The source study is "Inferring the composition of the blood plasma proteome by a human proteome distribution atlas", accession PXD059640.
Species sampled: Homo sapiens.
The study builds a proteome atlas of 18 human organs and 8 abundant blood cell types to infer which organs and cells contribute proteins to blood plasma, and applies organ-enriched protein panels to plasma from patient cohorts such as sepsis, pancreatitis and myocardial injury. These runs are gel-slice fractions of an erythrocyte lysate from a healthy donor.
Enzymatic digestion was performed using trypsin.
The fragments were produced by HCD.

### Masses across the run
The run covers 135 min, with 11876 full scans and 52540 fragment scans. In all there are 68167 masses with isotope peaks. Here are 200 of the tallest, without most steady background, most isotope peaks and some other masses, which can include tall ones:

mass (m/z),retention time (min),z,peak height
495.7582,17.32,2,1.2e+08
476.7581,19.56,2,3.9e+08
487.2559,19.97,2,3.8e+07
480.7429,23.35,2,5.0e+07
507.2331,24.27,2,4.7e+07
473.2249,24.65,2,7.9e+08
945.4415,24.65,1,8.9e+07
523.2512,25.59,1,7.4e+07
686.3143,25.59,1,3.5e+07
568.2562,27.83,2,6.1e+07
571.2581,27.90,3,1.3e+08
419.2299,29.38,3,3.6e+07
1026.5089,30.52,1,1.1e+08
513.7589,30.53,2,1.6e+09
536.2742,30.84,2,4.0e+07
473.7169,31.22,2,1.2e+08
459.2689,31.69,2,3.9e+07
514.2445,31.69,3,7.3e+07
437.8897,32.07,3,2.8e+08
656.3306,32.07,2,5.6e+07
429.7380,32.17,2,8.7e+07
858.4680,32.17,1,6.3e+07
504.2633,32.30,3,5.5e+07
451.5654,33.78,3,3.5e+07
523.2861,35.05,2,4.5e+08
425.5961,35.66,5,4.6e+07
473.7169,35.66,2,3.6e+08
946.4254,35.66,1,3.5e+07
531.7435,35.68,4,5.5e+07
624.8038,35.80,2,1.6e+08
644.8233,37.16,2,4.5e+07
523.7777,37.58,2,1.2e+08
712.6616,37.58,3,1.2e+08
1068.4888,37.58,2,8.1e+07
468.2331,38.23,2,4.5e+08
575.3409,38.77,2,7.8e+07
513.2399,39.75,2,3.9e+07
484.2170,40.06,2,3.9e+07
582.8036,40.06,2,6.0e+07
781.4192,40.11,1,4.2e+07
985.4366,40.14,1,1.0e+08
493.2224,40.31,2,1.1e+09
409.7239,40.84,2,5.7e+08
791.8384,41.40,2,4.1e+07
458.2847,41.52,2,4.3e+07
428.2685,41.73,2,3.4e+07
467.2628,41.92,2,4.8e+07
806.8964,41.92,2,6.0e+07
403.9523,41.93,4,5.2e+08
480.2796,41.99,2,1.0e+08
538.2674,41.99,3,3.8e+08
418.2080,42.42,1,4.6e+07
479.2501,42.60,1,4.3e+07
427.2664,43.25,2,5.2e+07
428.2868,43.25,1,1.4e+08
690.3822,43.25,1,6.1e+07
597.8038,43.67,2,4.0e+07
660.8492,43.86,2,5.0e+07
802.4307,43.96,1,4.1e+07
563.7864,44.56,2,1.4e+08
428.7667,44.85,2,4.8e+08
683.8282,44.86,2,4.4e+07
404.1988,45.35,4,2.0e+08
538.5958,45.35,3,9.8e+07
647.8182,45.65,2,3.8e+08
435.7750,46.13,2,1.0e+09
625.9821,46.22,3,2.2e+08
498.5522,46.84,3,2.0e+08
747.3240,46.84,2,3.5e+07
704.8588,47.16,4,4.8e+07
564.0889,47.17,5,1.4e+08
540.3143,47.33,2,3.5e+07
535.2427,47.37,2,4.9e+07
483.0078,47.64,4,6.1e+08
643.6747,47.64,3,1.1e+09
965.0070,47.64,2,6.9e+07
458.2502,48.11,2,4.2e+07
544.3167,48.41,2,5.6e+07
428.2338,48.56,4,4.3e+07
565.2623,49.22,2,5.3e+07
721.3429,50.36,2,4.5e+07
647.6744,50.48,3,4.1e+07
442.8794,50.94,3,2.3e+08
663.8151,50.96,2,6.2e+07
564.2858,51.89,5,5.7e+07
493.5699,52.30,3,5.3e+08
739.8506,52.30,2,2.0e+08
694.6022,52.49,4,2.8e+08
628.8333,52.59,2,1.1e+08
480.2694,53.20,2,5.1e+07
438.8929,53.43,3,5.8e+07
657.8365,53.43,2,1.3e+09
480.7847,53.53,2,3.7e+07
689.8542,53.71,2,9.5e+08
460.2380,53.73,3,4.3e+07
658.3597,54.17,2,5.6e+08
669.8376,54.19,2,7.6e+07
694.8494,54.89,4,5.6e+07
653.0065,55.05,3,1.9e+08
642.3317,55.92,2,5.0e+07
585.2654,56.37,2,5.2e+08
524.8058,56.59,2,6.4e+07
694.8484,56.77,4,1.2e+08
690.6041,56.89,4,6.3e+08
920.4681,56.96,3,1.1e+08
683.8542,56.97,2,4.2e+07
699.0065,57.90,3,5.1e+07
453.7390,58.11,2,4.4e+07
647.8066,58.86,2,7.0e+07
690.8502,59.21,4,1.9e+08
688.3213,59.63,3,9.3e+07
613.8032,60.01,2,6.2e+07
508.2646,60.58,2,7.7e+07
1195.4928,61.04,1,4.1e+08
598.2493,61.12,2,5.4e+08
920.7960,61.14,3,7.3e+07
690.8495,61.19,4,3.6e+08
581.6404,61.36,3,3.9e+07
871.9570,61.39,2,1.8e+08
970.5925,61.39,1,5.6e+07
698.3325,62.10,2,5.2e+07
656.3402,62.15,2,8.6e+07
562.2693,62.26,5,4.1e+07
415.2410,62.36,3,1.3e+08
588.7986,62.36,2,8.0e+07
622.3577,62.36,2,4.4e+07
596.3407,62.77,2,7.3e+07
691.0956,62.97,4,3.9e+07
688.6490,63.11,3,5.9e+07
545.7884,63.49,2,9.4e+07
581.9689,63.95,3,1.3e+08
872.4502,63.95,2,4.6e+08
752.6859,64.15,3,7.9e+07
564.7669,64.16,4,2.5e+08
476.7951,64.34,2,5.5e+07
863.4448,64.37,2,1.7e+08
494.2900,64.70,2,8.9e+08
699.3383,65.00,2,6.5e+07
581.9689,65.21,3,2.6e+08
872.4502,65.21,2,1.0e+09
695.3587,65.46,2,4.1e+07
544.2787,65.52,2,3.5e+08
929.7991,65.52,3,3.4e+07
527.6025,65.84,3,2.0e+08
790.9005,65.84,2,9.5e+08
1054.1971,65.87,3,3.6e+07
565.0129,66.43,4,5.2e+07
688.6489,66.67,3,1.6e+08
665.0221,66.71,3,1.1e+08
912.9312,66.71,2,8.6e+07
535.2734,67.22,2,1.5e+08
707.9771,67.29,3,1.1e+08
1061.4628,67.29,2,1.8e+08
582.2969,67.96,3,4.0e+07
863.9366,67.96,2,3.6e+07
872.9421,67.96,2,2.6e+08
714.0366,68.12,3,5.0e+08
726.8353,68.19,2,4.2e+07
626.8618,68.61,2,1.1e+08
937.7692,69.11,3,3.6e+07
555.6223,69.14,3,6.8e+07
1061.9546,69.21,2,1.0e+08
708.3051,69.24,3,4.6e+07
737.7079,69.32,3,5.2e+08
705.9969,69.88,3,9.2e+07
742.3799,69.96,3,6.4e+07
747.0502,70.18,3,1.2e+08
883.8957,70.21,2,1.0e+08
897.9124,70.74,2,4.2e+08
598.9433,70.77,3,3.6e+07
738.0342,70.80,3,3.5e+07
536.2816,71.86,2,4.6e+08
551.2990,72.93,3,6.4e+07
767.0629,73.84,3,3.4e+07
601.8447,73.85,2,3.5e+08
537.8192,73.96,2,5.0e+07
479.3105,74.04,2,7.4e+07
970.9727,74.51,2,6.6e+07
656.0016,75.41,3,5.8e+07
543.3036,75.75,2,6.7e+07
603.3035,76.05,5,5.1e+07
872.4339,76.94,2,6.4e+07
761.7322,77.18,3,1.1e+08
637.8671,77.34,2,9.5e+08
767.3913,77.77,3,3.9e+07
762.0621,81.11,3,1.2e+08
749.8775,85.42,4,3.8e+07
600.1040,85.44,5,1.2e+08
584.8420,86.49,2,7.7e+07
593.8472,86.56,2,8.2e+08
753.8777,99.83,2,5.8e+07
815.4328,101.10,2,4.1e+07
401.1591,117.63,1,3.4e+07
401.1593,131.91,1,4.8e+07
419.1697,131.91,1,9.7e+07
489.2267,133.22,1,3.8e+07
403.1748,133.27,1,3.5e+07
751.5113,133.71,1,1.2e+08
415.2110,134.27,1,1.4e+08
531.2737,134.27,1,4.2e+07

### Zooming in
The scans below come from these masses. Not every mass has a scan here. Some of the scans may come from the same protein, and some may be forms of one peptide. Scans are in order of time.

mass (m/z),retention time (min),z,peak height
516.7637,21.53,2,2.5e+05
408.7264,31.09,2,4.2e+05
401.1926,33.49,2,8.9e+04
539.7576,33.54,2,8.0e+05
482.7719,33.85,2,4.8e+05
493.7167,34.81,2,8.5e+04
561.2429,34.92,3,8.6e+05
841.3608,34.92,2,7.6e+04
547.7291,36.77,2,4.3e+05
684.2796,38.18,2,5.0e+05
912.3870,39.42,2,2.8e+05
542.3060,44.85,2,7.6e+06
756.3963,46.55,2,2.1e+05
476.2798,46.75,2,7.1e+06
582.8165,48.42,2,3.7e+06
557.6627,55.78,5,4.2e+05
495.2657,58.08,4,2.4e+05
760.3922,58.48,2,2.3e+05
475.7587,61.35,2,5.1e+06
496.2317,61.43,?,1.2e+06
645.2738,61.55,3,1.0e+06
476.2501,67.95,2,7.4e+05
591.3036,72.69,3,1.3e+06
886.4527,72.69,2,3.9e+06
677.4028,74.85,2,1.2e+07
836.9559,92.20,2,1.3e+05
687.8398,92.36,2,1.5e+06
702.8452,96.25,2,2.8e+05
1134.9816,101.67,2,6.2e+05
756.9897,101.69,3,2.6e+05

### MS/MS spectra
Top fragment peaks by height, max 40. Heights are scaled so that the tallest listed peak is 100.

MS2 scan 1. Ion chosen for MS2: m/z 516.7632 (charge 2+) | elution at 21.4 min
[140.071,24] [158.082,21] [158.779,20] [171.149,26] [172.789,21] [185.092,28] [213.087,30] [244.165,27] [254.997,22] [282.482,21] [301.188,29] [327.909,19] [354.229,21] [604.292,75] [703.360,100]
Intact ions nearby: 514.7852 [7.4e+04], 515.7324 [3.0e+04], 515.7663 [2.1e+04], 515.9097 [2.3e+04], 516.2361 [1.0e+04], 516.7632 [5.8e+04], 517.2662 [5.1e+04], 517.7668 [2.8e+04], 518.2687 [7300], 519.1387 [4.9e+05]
Candidate peptides:
1. ETVVESSGPK [0.90]
Fragment matches: 213.09 = b2-H2O+, 244.17 = y2+, 301.19 = y3+, 604.29 = y6+, 703.36 = y7+

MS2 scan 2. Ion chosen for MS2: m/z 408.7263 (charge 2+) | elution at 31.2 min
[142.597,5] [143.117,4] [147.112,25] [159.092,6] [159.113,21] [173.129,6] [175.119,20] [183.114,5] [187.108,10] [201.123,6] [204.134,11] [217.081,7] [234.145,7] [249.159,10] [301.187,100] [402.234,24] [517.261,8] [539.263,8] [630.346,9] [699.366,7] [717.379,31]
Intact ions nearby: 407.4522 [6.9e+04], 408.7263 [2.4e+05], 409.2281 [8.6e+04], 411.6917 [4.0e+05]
Candidate peptides:
1. VSLDTPGK [0.99]
Fragment matches: 147.11 = y1+, 159.11 = a2+, 173.13 = SL-CO internal, 183.11 = SL-H2O internal, 187.11 = b2+, 201.12 = SL internal, 204.13 = y2+, 217.08 = DT internal, 301.19 = y3+, 402.23 = y4+, 517.26 = y5+, 630.35 = y6+, 699.37 = y7-H2O+, 717.38 = y7+

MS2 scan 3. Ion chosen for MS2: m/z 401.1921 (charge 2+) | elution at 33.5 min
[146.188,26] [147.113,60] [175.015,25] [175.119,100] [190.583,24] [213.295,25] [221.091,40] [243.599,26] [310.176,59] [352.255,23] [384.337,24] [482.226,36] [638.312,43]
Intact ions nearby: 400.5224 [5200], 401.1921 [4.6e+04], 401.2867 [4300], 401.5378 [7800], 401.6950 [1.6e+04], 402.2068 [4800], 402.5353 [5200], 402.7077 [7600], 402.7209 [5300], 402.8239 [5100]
Candidate peptides:
1. YGVGDYK [0.99]
Fragment matches: 147.11 = y1+, 221.09 = b2+, 310.18 = y2+, 482.23 = y4+, 638.31 = y6+

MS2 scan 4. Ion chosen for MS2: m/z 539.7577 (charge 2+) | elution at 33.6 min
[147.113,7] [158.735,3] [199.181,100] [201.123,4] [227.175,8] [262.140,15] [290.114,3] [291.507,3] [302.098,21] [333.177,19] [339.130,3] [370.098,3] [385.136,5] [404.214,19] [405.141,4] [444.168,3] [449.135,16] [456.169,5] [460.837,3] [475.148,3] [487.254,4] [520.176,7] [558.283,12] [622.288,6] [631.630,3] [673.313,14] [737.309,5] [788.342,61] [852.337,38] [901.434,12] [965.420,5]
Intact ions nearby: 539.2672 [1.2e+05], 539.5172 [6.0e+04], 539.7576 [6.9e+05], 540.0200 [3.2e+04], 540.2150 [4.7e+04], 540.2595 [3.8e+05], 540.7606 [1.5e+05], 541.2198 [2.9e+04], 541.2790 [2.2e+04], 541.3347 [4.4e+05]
Candidate peptides:
1. LLDDAM[+15.9949]AADK [0.99]
Fragment matches: 147.11 = y1+, 199.18 = a2+, 227.18 = b2+, 262.14 = y2+, 290.11 = AM[+15.9949]A internal, 302.10 = DDA internal, 333.18 = y3+, 404.21 = y4+, 405.14 = DAM[+15.9949]A internal, 449.14 = DDAM[+15.9949] internal, 487.25 = y5-CH4SO+, 622.29 = y6+, 673.31 = y7-CH4SO+, 737.31 = y7+, 788.34 = y8-CH4SO+, 852.34 = y8+, 965.42 = y9+

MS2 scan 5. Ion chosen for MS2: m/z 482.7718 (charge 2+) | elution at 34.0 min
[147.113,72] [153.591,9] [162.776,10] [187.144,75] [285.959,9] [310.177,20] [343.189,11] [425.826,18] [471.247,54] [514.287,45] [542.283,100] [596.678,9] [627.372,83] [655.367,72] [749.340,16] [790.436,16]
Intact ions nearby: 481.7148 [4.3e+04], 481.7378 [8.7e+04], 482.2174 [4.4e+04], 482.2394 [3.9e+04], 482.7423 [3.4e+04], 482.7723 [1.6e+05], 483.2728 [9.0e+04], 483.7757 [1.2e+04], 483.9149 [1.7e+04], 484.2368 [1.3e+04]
Candidate peptides:
1. RWQAIYK [0.99]
Fragment matches: 147.11 = y1+, 310.18 = y2+, 343.19 = b2+, 471.25 = b3+, 514.29 = a4+, 542.28 = b4+, 627.37 = a5+, 655.37 = b5+

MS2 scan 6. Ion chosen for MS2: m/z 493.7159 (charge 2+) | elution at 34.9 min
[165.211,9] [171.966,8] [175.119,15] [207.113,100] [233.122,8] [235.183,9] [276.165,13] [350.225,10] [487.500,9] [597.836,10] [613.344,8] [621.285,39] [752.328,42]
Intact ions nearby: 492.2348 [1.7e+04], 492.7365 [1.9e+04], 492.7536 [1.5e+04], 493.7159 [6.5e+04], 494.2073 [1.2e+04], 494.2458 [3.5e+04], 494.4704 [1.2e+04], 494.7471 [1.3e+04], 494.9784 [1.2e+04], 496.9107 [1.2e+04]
Candidate peptides:
1. SFMSEETR [0.99]
Fragment matches: 175.12 = y1+, 207.11 = a2+, 276.17 = y2+, 621.29 = y5+, 752.33 = y6+

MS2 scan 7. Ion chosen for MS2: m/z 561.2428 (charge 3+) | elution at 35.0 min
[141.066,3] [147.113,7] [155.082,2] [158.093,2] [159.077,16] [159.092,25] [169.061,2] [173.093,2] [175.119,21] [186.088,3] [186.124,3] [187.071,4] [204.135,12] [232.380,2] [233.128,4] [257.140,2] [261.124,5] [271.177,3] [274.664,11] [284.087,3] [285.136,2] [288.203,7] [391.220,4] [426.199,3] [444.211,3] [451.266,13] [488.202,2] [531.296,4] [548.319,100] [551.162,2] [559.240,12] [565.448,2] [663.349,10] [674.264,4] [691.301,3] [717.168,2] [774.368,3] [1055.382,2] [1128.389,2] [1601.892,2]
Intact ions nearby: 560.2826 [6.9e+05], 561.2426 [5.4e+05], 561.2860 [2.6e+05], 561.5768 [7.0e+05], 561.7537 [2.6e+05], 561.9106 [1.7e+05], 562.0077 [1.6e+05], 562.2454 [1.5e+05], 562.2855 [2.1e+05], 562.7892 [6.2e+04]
Candidate peptides:
1. DAKEDDC[+57.0215]GQDPYIR [0.99]
Fragment matches: 158.09 = y1-NH3+, 159.08 = a2+, 169.06 = b2-H2O+, 175.12 = y1+, 186.09 = GQ internal, 187.07 = b2+, 233.13 = PY-CO internal, 261.12 = PY internal, 271.18 = y2-NH3+, 274.66 = y4++, 288.20 = y2+, 426.20 = b4-H2O+, 444.21 = b4+, 451.27 = y3+, 488.20 = KEDD internal, 531.30 = y4-NH3+, 548.32 = y4+, 559.24 = b5+, 663.35 = y5+, 674.26 = b6+

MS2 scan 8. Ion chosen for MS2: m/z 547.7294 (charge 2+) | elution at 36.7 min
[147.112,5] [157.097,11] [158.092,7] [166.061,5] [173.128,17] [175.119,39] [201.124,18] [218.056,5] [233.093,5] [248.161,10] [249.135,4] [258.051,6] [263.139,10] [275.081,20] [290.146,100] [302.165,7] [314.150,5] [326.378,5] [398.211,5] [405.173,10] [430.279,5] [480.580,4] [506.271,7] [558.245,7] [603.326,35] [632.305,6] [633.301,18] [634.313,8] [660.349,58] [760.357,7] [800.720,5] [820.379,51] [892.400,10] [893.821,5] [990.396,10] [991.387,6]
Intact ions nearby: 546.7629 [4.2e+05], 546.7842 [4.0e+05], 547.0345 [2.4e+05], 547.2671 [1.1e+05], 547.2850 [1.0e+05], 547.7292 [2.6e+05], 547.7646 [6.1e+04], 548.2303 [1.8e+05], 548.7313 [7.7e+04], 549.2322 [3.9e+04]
Candidate peptides:
1. NC[+57.0215]C[+57.0215]GPSRPF [0.99]
Fragment matches: 258.05 = b2-NH3+, 263.14 = y2+, 275.08 = b2+, 302.17 = y5++, 506.27 = y4+, 603.33 = y5+, 660.35 = y6+, 820.38 = y7+

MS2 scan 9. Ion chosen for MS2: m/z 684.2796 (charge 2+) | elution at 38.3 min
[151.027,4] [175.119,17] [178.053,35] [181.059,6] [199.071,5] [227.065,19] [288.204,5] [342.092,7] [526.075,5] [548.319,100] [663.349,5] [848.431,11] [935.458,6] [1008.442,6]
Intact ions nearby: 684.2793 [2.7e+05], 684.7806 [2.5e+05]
Against scan 7, this peptide measures about 314.16 Da lighter. The peaks in common include scan 7's y1+, y2+, y4+ and y5+.
Candidate peptides:
1. EDDC[+57.0215]GQDPYIR [0.99]
Fragment matches: 175.12 = y1+, 227.07 = b2-H2O+, 288.20 = y2+, 342.09 = b3-H2O+, 548.32 = y4+, 663.35 = y5+, 848.43 = y7+, 1008.44 = y8+

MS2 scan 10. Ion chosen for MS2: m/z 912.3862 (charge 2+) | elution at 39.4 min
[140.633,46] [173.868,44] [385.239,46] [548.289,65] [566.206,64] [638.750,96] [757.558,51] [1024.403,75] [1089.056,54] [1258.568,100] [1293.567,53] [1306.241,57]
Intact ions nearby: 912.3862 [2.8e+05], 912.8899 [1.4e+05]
Candidate peptides:
1. C[+39.9949]PSTHSEELHDC[+57.0215]IQK [0.35]
Fragment matches: 548.29 = y4+, 566.21 = b5+, 638.75 = b11++, 1024.40 = b9+, 1258.57 = y10+

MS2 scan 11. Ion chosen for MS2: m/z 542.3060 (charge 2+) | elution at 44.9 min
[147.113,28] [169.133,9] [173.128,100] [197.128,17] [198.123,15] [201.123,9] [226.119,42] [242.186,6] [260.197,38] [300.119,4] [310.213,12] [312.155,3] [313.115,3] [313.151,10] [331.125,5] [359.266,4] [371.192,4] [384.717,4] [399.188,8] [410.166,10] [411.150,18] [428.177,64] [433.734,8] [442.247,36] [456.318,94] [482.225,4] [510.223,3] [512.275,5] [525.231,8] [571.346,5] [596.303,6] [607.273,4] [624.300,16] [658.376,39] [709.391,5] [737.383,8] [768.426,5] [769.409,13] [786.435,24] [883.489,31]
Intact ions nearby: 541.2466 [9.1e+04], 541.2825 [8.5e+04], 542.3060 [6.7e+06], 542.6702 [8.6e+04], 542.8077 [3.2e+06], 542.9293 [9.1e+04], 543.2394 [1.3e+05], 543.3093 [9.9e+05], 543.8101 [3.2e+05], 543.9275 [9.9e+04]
Candidate peptides:
1. SLPQSDPVLK [0.99]
Fragment matches: 147.11 = y1+, 169.13 = PV-CO internal, 173.13 = a2+, 197.13 = PV internal, 198.12 = PQ-CO internal, 201.12 = b2+, 226.12 = PQ internal, 242.19 = y2-H2O+, 260.20 = y2+, 300.12 = SDP internal, 310.21 = PVL internal, 312.16 = DPV internal, 313.12 = QSD-H2O internal, 313.15 = PQS internal, 331.13 = QSD internal, 359.27 = y3+, 384.72 = y7-H2O++, 399.19 = SDPV internal, 428.18 = PQSD internal, 433.73 = y8-NH3++, 442.25 = y8++, 456.32 = y4+, 525.23 = PQSDP internal, 571.35 = y5+, 624.30 = PQSDPV internal, 658.38 = y6+, 768.43 = y7-H2O+, 769.41 = y7-NH3+, 786.44 = y7+, 883.49 = y8+

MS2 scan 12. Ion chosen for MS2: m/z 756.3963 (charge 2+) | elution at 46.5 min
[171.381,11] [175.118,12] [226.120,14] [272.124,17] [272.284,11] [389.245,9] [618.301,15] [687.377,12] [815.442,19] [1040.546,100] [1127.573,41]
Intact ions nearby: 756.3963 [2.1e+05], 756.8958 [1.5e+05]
Candidate peptides:
1. VGDLSPQQQEALAR [0.90]
Fragment matches: 175.12 = y1+, 226.12 = PQ internal, 272.12 = b3+, 687.38 = y6+, 815.44 = y7+, 1040.55 = y9+, 1127.57 = y10+

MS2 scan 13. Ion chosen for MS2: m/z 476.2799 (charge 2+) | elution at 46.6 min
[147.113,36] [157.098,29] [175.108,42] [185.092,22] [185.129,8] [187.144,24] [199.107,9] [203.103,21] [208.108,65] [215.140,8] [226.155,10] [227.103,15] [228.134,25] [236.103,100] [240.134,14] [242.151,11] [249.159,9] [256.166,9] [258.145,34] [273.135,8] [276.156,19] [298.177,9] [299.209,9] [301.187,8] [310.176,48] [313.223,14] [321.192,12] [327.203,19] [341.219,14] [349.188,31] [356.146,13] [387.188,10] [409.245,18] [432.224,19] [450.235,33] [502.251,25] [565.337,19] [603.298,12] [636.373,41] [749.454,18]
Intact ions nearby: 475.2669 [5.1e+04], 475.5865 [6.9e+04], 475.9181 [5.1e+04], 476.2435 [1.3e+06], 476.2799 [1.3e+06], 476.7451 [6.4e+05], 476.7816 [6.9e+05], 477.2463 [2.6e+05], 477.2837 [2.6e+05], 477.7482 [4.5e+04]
Candidate peptides:
1. TTIAGVVYK [0.99]
Fragment matches: 147.11 = y1+, 175.11 = a2+, 185.09 = b2-H2O+, 203.10 = b2+, 228.13 = AGV internal, 242.15 = IAG internal, 256.17 = GVV internal, 298.18 = b3-H2O+, 310.18 = y2+, 327.20 = AGVV internal, 341.22 = IAGV internal, 409.25 = y3+, 565.34 = y5+, 636.37 = y6+, 749.45 = y7+

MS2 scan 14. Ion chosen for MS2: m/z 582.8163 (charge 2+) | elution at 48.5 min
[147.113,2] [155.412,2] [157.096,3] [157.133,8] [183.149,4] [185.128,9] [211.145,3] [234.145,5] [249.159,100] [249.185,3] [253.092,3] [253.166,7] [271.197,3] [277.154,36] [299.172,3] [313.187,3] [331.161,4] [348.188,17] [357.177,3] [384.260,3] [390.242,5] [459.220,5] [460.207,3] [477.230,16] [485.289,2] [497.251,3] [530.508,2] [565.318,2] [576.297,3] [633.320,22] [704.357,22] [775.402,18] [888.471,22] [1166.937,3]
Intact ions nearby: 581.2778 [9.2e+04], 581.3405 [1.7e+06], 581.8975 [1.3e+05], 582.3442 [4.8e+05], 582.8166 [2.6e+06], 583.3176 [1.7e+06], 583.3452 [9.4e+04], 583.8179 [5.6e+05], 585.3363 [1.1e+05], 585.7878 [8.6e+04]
Candidate peptides:
1. IYIEANSGAVK [0.35]
Fragment matches: 147.11 = y1+, 249.16 = a2+, 277.15 = b2+, 390.24 = b3+, 477.23 = YIEA internal, 704.36 = b6+, 775.40 = y8+, 888.47 = y9+

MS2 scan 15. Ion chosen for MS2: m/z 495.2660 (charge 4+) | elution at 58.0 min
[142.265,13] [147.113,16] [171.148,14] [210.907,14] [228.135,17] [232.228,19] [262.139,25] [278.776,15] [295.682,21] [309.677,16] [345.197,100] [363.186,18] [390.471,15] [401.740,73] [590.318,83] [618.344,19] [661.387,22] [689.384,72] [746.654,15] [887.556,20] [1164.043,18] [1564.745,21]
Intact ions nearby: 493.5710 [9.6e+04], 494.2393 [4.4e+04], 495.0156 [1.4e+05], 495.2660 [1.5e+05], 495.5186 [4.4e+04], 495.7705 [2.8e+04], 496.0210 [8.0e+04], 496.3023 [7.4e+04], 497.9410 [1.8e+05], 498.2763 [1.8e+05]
Candidate peptides:
1. PGVAHQVVEQMVISDQIK [0.60]
Fragment matches: 147.11 = y1+, 228.14 = QV internal, 345.20 = b7++, 401.74 = y7++, 590.32 = y5+, 689.38 = b7+

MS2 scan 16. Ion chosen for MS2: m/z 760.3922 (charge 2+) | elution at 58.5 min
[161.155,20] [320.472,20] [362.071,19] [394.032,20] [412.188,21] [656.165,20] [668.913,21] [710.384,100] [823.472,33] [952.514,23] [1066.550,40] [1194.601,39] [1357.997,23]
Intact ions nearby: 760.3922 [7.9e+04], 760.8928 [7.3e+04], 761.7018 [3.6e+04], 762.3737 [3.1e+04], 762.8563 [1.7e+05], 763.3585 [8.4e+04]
Candidate peptides:
1. EPVQNEISATYIR [0.90]
Fragment matches: 710.38 = y6+, 823.47 = y7+, 952.51 = y8+, 1066.55 = y9+, 1194.60 = y10+

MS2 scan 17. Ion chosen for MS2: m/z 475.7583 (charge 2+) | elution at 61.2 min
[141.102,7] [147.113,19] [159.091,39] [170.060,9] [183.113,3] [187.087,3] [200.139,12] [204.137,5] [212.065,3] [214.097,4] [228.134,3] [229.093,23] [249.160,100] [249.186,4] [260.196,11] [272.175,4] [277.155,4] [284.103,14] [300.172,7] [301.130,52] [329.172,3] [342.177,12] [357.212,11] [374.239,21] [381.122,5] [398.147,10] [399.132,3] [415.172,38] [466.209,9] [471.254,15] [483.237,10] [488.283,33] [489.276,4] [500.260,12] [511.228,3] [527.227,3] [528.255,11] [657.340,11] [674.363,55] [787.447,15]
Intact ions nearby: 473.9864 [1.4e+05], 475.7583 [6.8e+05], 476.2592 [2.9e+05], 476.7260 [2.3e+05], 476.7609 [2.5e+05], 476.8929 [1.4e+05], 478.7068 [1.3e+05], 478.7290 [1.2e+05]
Candidate peptides:
1. YLWNNIK [0.99]
Fragment matches: 147.11 = y1+, 159.09 = imm W, 200.14 = NI-CO internal, 228.13 = NI internal, 229.09 = NN internal, 249.16 = a2+, 260.20 = y2+, 272.18 = LW-CO internal, 277.16 = b2+, 300.17 = LW internal, 301.13 = WN internal, 329.17 = y5-NH3++, 342.18 = NNI internal, 357.21 = y3-NH3+, 374.24 = y3+, 415.17 = WNN internal, 471.25 = y4-NH3+, 488.28 = y4+, 528.26 = LWNN internal, 657.34 = y5-NH3+, 674.36 = y5+, 787.45 = y6+

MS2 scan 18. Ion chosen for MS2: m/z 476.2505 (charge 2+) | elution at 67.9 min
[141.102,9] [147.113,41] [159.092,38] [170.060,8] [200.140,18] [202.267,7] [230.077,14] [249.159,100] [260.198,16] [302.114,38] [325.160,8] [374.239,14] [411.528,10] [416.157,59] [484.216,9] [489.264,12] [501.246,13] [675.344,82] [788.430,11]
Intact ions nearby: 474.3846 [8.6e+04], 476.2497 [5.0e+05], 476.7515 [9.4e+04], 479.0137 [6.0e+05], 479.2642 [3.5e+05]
Compared with scan 17, this peptide measures about 0.98 Da heavier. The peaks in common include that scan's y1+, y2+ and y3+. Shifted by that mass: that scan's y4+ to 489.26, y5+ to 675.34, y6+ to 788.43.
Candidate peptides:
1. YLWN[+0.9840]NIK [0.95]
2. YLWNN[+0.9840]IK [0.05]
Fragment matches for the leading candidate: 147.11 = y1+, 159.09 = imm W, 230.08 = N[+0.9840]N internal, 249.16 = a2+, 260.20 = y2+, 302.11 = WN[+0.9840] internal, 374.24 = y3+, 416.16 = WN[+0.9840]N internal, 489.26 = y4+, 675.34 = y5+, 788.43 = y6+

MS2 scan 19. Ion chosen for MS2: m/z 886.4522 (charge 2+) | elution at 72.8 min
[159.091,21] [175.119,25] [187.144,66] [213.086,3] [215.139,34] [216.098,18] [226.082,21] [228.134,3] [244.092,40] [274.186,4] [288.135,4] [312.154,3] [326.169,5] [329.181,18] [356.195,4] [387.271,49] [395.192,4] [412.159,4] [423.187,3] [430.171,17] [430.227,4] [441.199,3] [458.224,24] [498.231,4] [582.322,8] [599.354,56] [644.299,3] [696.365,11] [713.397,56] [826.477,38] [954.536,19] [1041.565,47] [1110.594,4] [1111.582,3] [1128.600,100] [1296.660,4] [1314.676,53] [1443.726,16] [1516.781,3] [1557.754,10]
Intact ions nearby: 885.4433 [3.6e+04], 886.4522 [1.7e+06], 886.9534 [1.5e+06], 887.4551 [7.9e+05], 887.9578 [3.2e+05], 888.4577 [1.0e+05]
Candidate peptides:
1. TLNEWSSQINPDLVR [0.99]
Fragment matches: 159.09 = imm W, 175.12 = y1+, 187.14 = a2+, 213.09 = PD internal, 215.14 = b2+, 216.10 = SQ internal, 226.08 = NE-H2O internal, 228.13 = LN internal, 244.09 = NE internal, 274.19 = y2+, 312.15 = b3-NH3+, 326.17 = PDL internal, 329.18 = b3+, 356.20 = QIN internal, 387.27 = y3+, 412.16 = NEW-H2O internal, 430.17 = NEW internal, 430.23 = a4+, 441.20 = b4-NH3+, 458.22 = b4+, 582.32 = y5-NH3+, 599.35 = y5+, 644.30 = b5+, 696.37 = y6-NH3+, 713.40 = y6+, 826.48 = y7+, 954.54 = y8+, 1041.57 = y9+, 1110.59 = y10-H2O+, 1111.58 = y10-NH3+, 1128.60 = y10+, 1296.66 = y11-H2O+, 1314.68 = y11+, 1443.73 = y12+, 1557.75 = y13+

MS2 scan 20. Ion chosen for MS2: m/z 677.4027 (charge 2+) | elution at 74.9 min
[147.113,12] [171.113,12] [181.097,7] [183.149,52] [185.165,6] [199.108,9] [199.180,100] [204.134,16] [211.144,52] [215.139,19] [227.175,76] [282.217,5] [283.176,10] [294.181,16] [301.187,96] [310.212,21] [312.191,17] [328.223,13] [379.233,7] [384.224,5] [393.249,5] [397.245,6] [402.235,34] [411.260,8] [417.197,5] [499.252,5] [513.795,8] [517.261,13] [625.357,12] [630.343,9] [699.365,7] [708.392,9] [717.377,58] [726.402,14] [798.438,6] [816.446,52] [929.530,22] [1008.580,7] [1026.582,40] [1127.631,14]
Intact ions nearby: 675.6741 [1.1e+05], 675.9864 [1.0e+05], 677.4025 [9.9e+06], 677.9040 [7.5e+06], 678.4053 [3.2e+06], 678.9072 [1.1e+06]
Against scan 2, the neutral mass is about 537.35 Da heavier. Recurring here: that scan's y1+, y2+, y3+, y4+, y5+, y6+ and y7+.
Candidate peptides:
1. ILTPLVSLDTPGK [0.99]
Fragment matches: 147.11 = y1+, 171.11 = TP-CO internal, 181.10 = TP-H2O internal, 183.15 = PL-CO internal, 199.11 = TP internal, 199.18 = a2+, 204.13 = y2+, 211.14 = PL internal, 215.14 = LT internal, 227.18 = b2+, 283.18 = y3-H2O+, 294.18 = LTP-H2O internal, 301.19 = y3+, 310.21 = b3-H2O+, 312.19 = LTP internal, 328.22 = b3+, 384.22 = y4-H2O+, 397.25 = PLVS internal, 402.24 = y4+, 411.26 = TPLV internal, 417.20 = SLDT internal, 499.25 = y5-H2O+, 513.80 = y10++, 517.26 = y5+, 625.36 = PLVSLD internal, 630.34 = y6+, 699.37 = y7-H2O+, 717.38 = y7+, 798.44 = y8-H2O+, 816.45 = y8+, 929.53 = y9+, 1008.58 = y10-H2O+, 1026.58 = y10+, 1127.63 = y11+

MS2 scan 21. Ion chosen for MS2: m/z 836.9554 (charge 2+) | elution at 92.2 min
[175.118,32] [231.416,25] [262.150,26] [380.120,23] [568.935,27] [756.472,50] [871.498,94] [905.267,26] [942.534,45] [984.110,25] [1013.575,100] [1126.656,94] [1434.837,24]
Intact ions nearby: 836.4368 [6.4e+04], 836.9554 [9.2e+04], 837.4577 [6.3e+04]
Candidate peptides:
1. NTMSLLAAN[+0.9840]NLLAGLR [0.85]
Fragment matches: 175.12 = y1+, 756.47 = y7+, 871.50 = y8+, 942.53 = y9+, 1013.58 = y10+, 1126.66 = y11+

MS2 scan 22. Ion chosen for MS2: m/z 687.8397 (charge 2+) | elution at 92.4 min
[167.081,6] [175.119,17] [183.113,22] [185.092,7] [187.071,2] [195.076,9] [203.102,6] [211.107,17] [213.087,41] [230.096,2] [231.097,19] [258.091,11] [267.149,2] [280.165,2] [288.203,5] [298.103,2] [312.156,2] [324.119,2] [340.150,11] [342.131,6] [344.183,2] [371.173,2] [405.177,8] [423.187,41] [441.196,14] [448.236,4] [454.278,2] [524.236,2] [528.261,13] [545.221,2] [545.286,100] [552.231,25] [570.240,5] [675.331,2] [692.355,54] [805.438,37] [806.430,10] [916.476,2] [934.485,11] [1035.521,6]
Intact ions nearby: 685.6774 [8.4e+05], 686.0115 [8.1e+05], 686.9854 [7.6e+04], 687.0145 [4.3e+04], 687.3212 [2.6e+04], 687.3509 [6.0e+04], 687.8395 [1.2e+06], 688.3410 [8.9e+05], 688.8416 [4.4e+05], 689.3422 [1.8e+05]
Candidate peptides:
1. [-17.0265]-QVETELFPC[+57.0215]LR [0.99]
Fragment matches: 175.12 = y1+, 183.11 = a2+, 203.10 = ET-CO internal, 211.11 = b2+, 213.09 = ET-H2O internal, 230.10 = PC[+57.0215]-CO internal, 231.10 = ET internal, 258.09 = PC[+57.0215] internal, 288.20 = y2+, 312.16 = a3+, 340.15 = b3+, 344.18 = TEL internal, 371.17 = PC[+57.0215]L internal, 423.19 = b4-H2O+, 441.20 = b4+, 448.24 = y3+, 528.26 = y4-NH3+, 545.29 = y4+, 552.23 = b5-H2O+, 570.24 = b5+, 675.33 = y5-NH3+, 692.36 = y5+, 805.44 = y6+, 916.48 = y7-H2O+, 934.49 = y7+, 1035.52 = y8+

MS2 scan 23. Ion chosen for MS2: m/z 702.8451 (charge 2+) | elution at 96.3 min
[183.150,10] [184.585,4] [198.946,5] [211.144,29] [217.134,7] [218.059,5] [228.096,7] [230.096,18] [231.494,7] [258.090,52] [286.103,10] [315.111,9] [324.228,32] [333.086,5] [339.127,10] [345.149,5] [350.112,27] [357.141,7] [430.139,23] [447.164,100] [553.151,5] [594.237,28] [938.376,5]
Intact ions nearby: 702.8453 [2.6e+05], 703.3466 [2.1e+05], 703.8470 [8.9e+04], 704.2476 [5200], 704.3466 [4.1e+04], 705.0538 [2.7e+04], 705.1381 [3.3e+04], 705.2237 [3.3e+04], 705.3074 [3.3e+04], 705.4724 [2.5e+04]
Candidate peptides:
1. ESSALPLLFPC[+57.0215]GN [0.90]
Fragment matches: 183.15 = LP-CO internal, 211.14 = LP internal, 218.06 = C[+57.0215]G internal, 230.10 = PC[+57.0215]-CO internal, 258.09 = PC[+57.0215] internal, 286.10 = b3-H2O+, 315.11 = PC[+57.0215]G internal, 324.23 = LPL internal, 333.09 = y3-NH3+, 350.11 = y3+, 357.14 = b4-H2O+, 430.14 = y4-NH3+, 447.16 = y4+, 594.24 = y5+

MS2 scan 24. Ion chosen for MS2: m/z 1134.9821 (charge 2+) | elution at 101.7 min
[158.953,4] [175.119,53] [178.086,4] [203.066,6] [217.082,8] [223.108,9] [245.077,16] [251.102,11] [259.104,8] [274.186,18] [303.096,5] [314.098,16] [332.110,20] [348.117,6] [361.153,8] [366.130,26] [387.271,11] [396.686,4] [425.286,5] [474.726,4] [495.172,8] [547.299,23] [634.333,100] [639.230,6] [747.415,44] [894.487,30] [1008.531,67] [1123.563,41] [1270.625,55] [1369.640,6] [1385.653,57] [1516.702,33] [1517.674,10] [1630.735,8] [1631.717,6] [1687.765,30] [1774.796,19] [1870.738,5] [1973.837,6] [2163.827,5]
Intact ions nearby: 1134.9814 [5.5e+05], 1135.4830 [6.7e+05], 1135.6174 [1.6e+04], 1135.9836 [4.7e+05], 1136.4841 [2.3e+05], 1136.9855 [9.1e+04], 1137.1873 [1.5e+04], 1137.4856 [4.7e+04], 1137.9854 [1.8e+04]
Candidate peptides:
1. YSDESGNMDFDNFISC[+57.0215]LVR [0.99]
Fragment matches: 175.12 = y1+, 203.07 = SD internal, 217.08 = ES internal, 223.11 = a2+, 245.08 = DE internal, 251.10 = b2+, 259.10 = SGN internal, 274.19 = y2+, 314.10 = SDE-H2O internal, 332.11 = SDE internal, 348.12 = b3-H2O+, 361.15 = ISC[+57.0215] internal, 366.13 = b3+, 387.27 = y3+, 495.17 = b4+, 547.30 = y4+, 634.33 = y5+, 639.23 = b6+, 747.42 = y6+, 894.49 = y7+, 1008.53 = y8+, 1123.56 = y9+, 1270.63 = y10+, 1385.65 = y11+, 1516.70 = y12+, 1630.74 = y13+, 1687.77 = y14+, 1774.80 = y15+

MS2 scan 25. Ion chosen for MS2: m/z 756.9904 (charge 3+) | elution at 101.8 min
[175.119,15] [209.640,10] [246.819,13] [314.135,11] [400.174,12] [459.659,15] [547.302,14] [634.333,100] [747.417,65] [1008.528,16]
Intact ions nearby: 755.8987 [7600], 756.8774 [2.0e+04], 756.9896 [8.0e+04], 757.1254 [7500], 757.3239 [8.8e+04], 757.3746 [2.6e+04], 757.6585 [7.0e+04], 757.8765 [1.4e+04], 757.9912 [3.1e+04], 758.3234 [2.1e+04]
Same neutral mass as scan 24, at another charge and at about the same time. Shared peaks include that scan's y1+, y4+, y5+, y6+ and y8+.
Candidate peptides:
1. YSDESGNMDFDNFISC[+57.0215]LVR [0.90]
Fragment matches: 175.12 = y1+, 547.30 = y4+, 634.33 = y5+, 747.42 = y6+, 1008.53 = y8+

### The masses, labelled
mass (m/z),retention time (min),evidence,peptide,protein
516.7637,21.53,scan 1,ETVVESSGPK,SPTA1
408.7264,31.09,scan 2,VSLDTPGK,GLOD4
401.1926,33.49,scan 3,YGVGDYK,GLOD4
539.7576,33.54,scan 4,LLDDAM[+15.9949]AADK,GLOD4
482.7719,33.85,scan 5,RWQAIYK,CAPNS1
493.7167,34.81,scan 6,SFMSEETR,SEC14L4
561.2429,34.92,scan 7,DAKEDDC[+57.0215]GQDPYIR,Mgu
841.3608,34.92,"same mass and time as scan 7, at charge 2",DAKEDDC[+57.0215]GQDPYIR,Mgu
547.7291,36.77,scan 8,NC[+57.0215]C[+57.0215]GPSRPF,PLSCR1
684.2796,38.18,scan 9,EDDC[+57.0215]GQDPYIR,Mgu
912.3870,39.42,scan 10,C[+39.9949]PSTHSEELHDC[+57.0215]IQK (only a guess),"GCLM, if the peptide is right"
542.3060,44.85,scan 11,SLPQSDPVLK,GLOD4
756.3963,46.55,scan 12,VGDLSPQQQEALAR,SEC14L4
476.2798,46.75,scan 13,TTIAGVVYK,PSMB7
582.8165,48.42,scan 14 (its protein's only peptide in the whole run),IYIEANSGAVK (only a guess),"RUVBL1, if the peptide is right (rests on one peptide)"
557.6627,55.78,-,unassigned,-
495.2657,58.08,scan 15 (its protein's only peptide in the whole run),PGVAHQVVEQMVISDQIK (uncertain),"SLC4A2, if the peptide is right (rests on one peptide)"
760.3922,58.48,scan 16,EPVQNEISATYIR,NMNAT3
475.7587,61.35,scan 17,YLWNNIK,CAPNS1 (or a close relative)
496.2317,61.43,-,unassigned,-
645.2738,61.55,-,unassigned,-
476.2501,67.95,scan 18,YLWN[+0.9840]NIK (site uncertain),CAPNS1 (or a close relative)
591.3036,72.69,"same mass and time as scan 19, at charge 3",TLNEWSSQINPDLVR,GCLM
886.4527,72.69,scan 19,TLNEWSSQINPDLVR,GCLM
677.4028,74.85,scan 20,ILTPLVSLDTPGK,GLOD4
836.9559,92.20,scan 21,NTMSLLAAN[+0.9840]NLLAGLR,GRHPR
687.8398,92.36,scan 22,[-17.0265]-QVETELFPC[+57.0215]LR,AKR7A2 (or a close relative)
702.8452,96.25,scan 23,ESSALPLLFPC[+57.0215]GN,Mgu
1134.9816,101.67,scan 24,YSDESGNMDFDNFISC[+57.0215]LVR,CAPNS1
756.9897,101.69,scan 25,YSDESGNMDFDNFISC[+57.0215]LVR,CAPNS1

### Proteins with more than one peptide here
- Scans 2, 3, 4, 11 and 20: 5 peptides of Glyoxalase domain-containing protein 4 (GLOD4, Q9HC38). These scans cover residues 90-96, 146-155, 240-252 and 289-298 of its 313 residues.
- Scans 5, 17, 18, 24 and 25: 3 peptides of Calpain small subunit 1 (CAPNS1, P04632). These scans cover residues 166-179 and 217-235 of its 268 residues. 1 of the peptides could also come from a close relative.
- Scans 6 and 12: 2 peptides of SEC14-like protein 4 (SEC14L4, Q9UDX3). These scans cover residues 5-18 and 207-214 of its 406 residues.
- Scans 7, 9 and 23: 3 peptides of Uroporphyrinogen-III synthase (Mgu, P10746). These scans cover residues 8-21 and 133-145 of its 265 residues.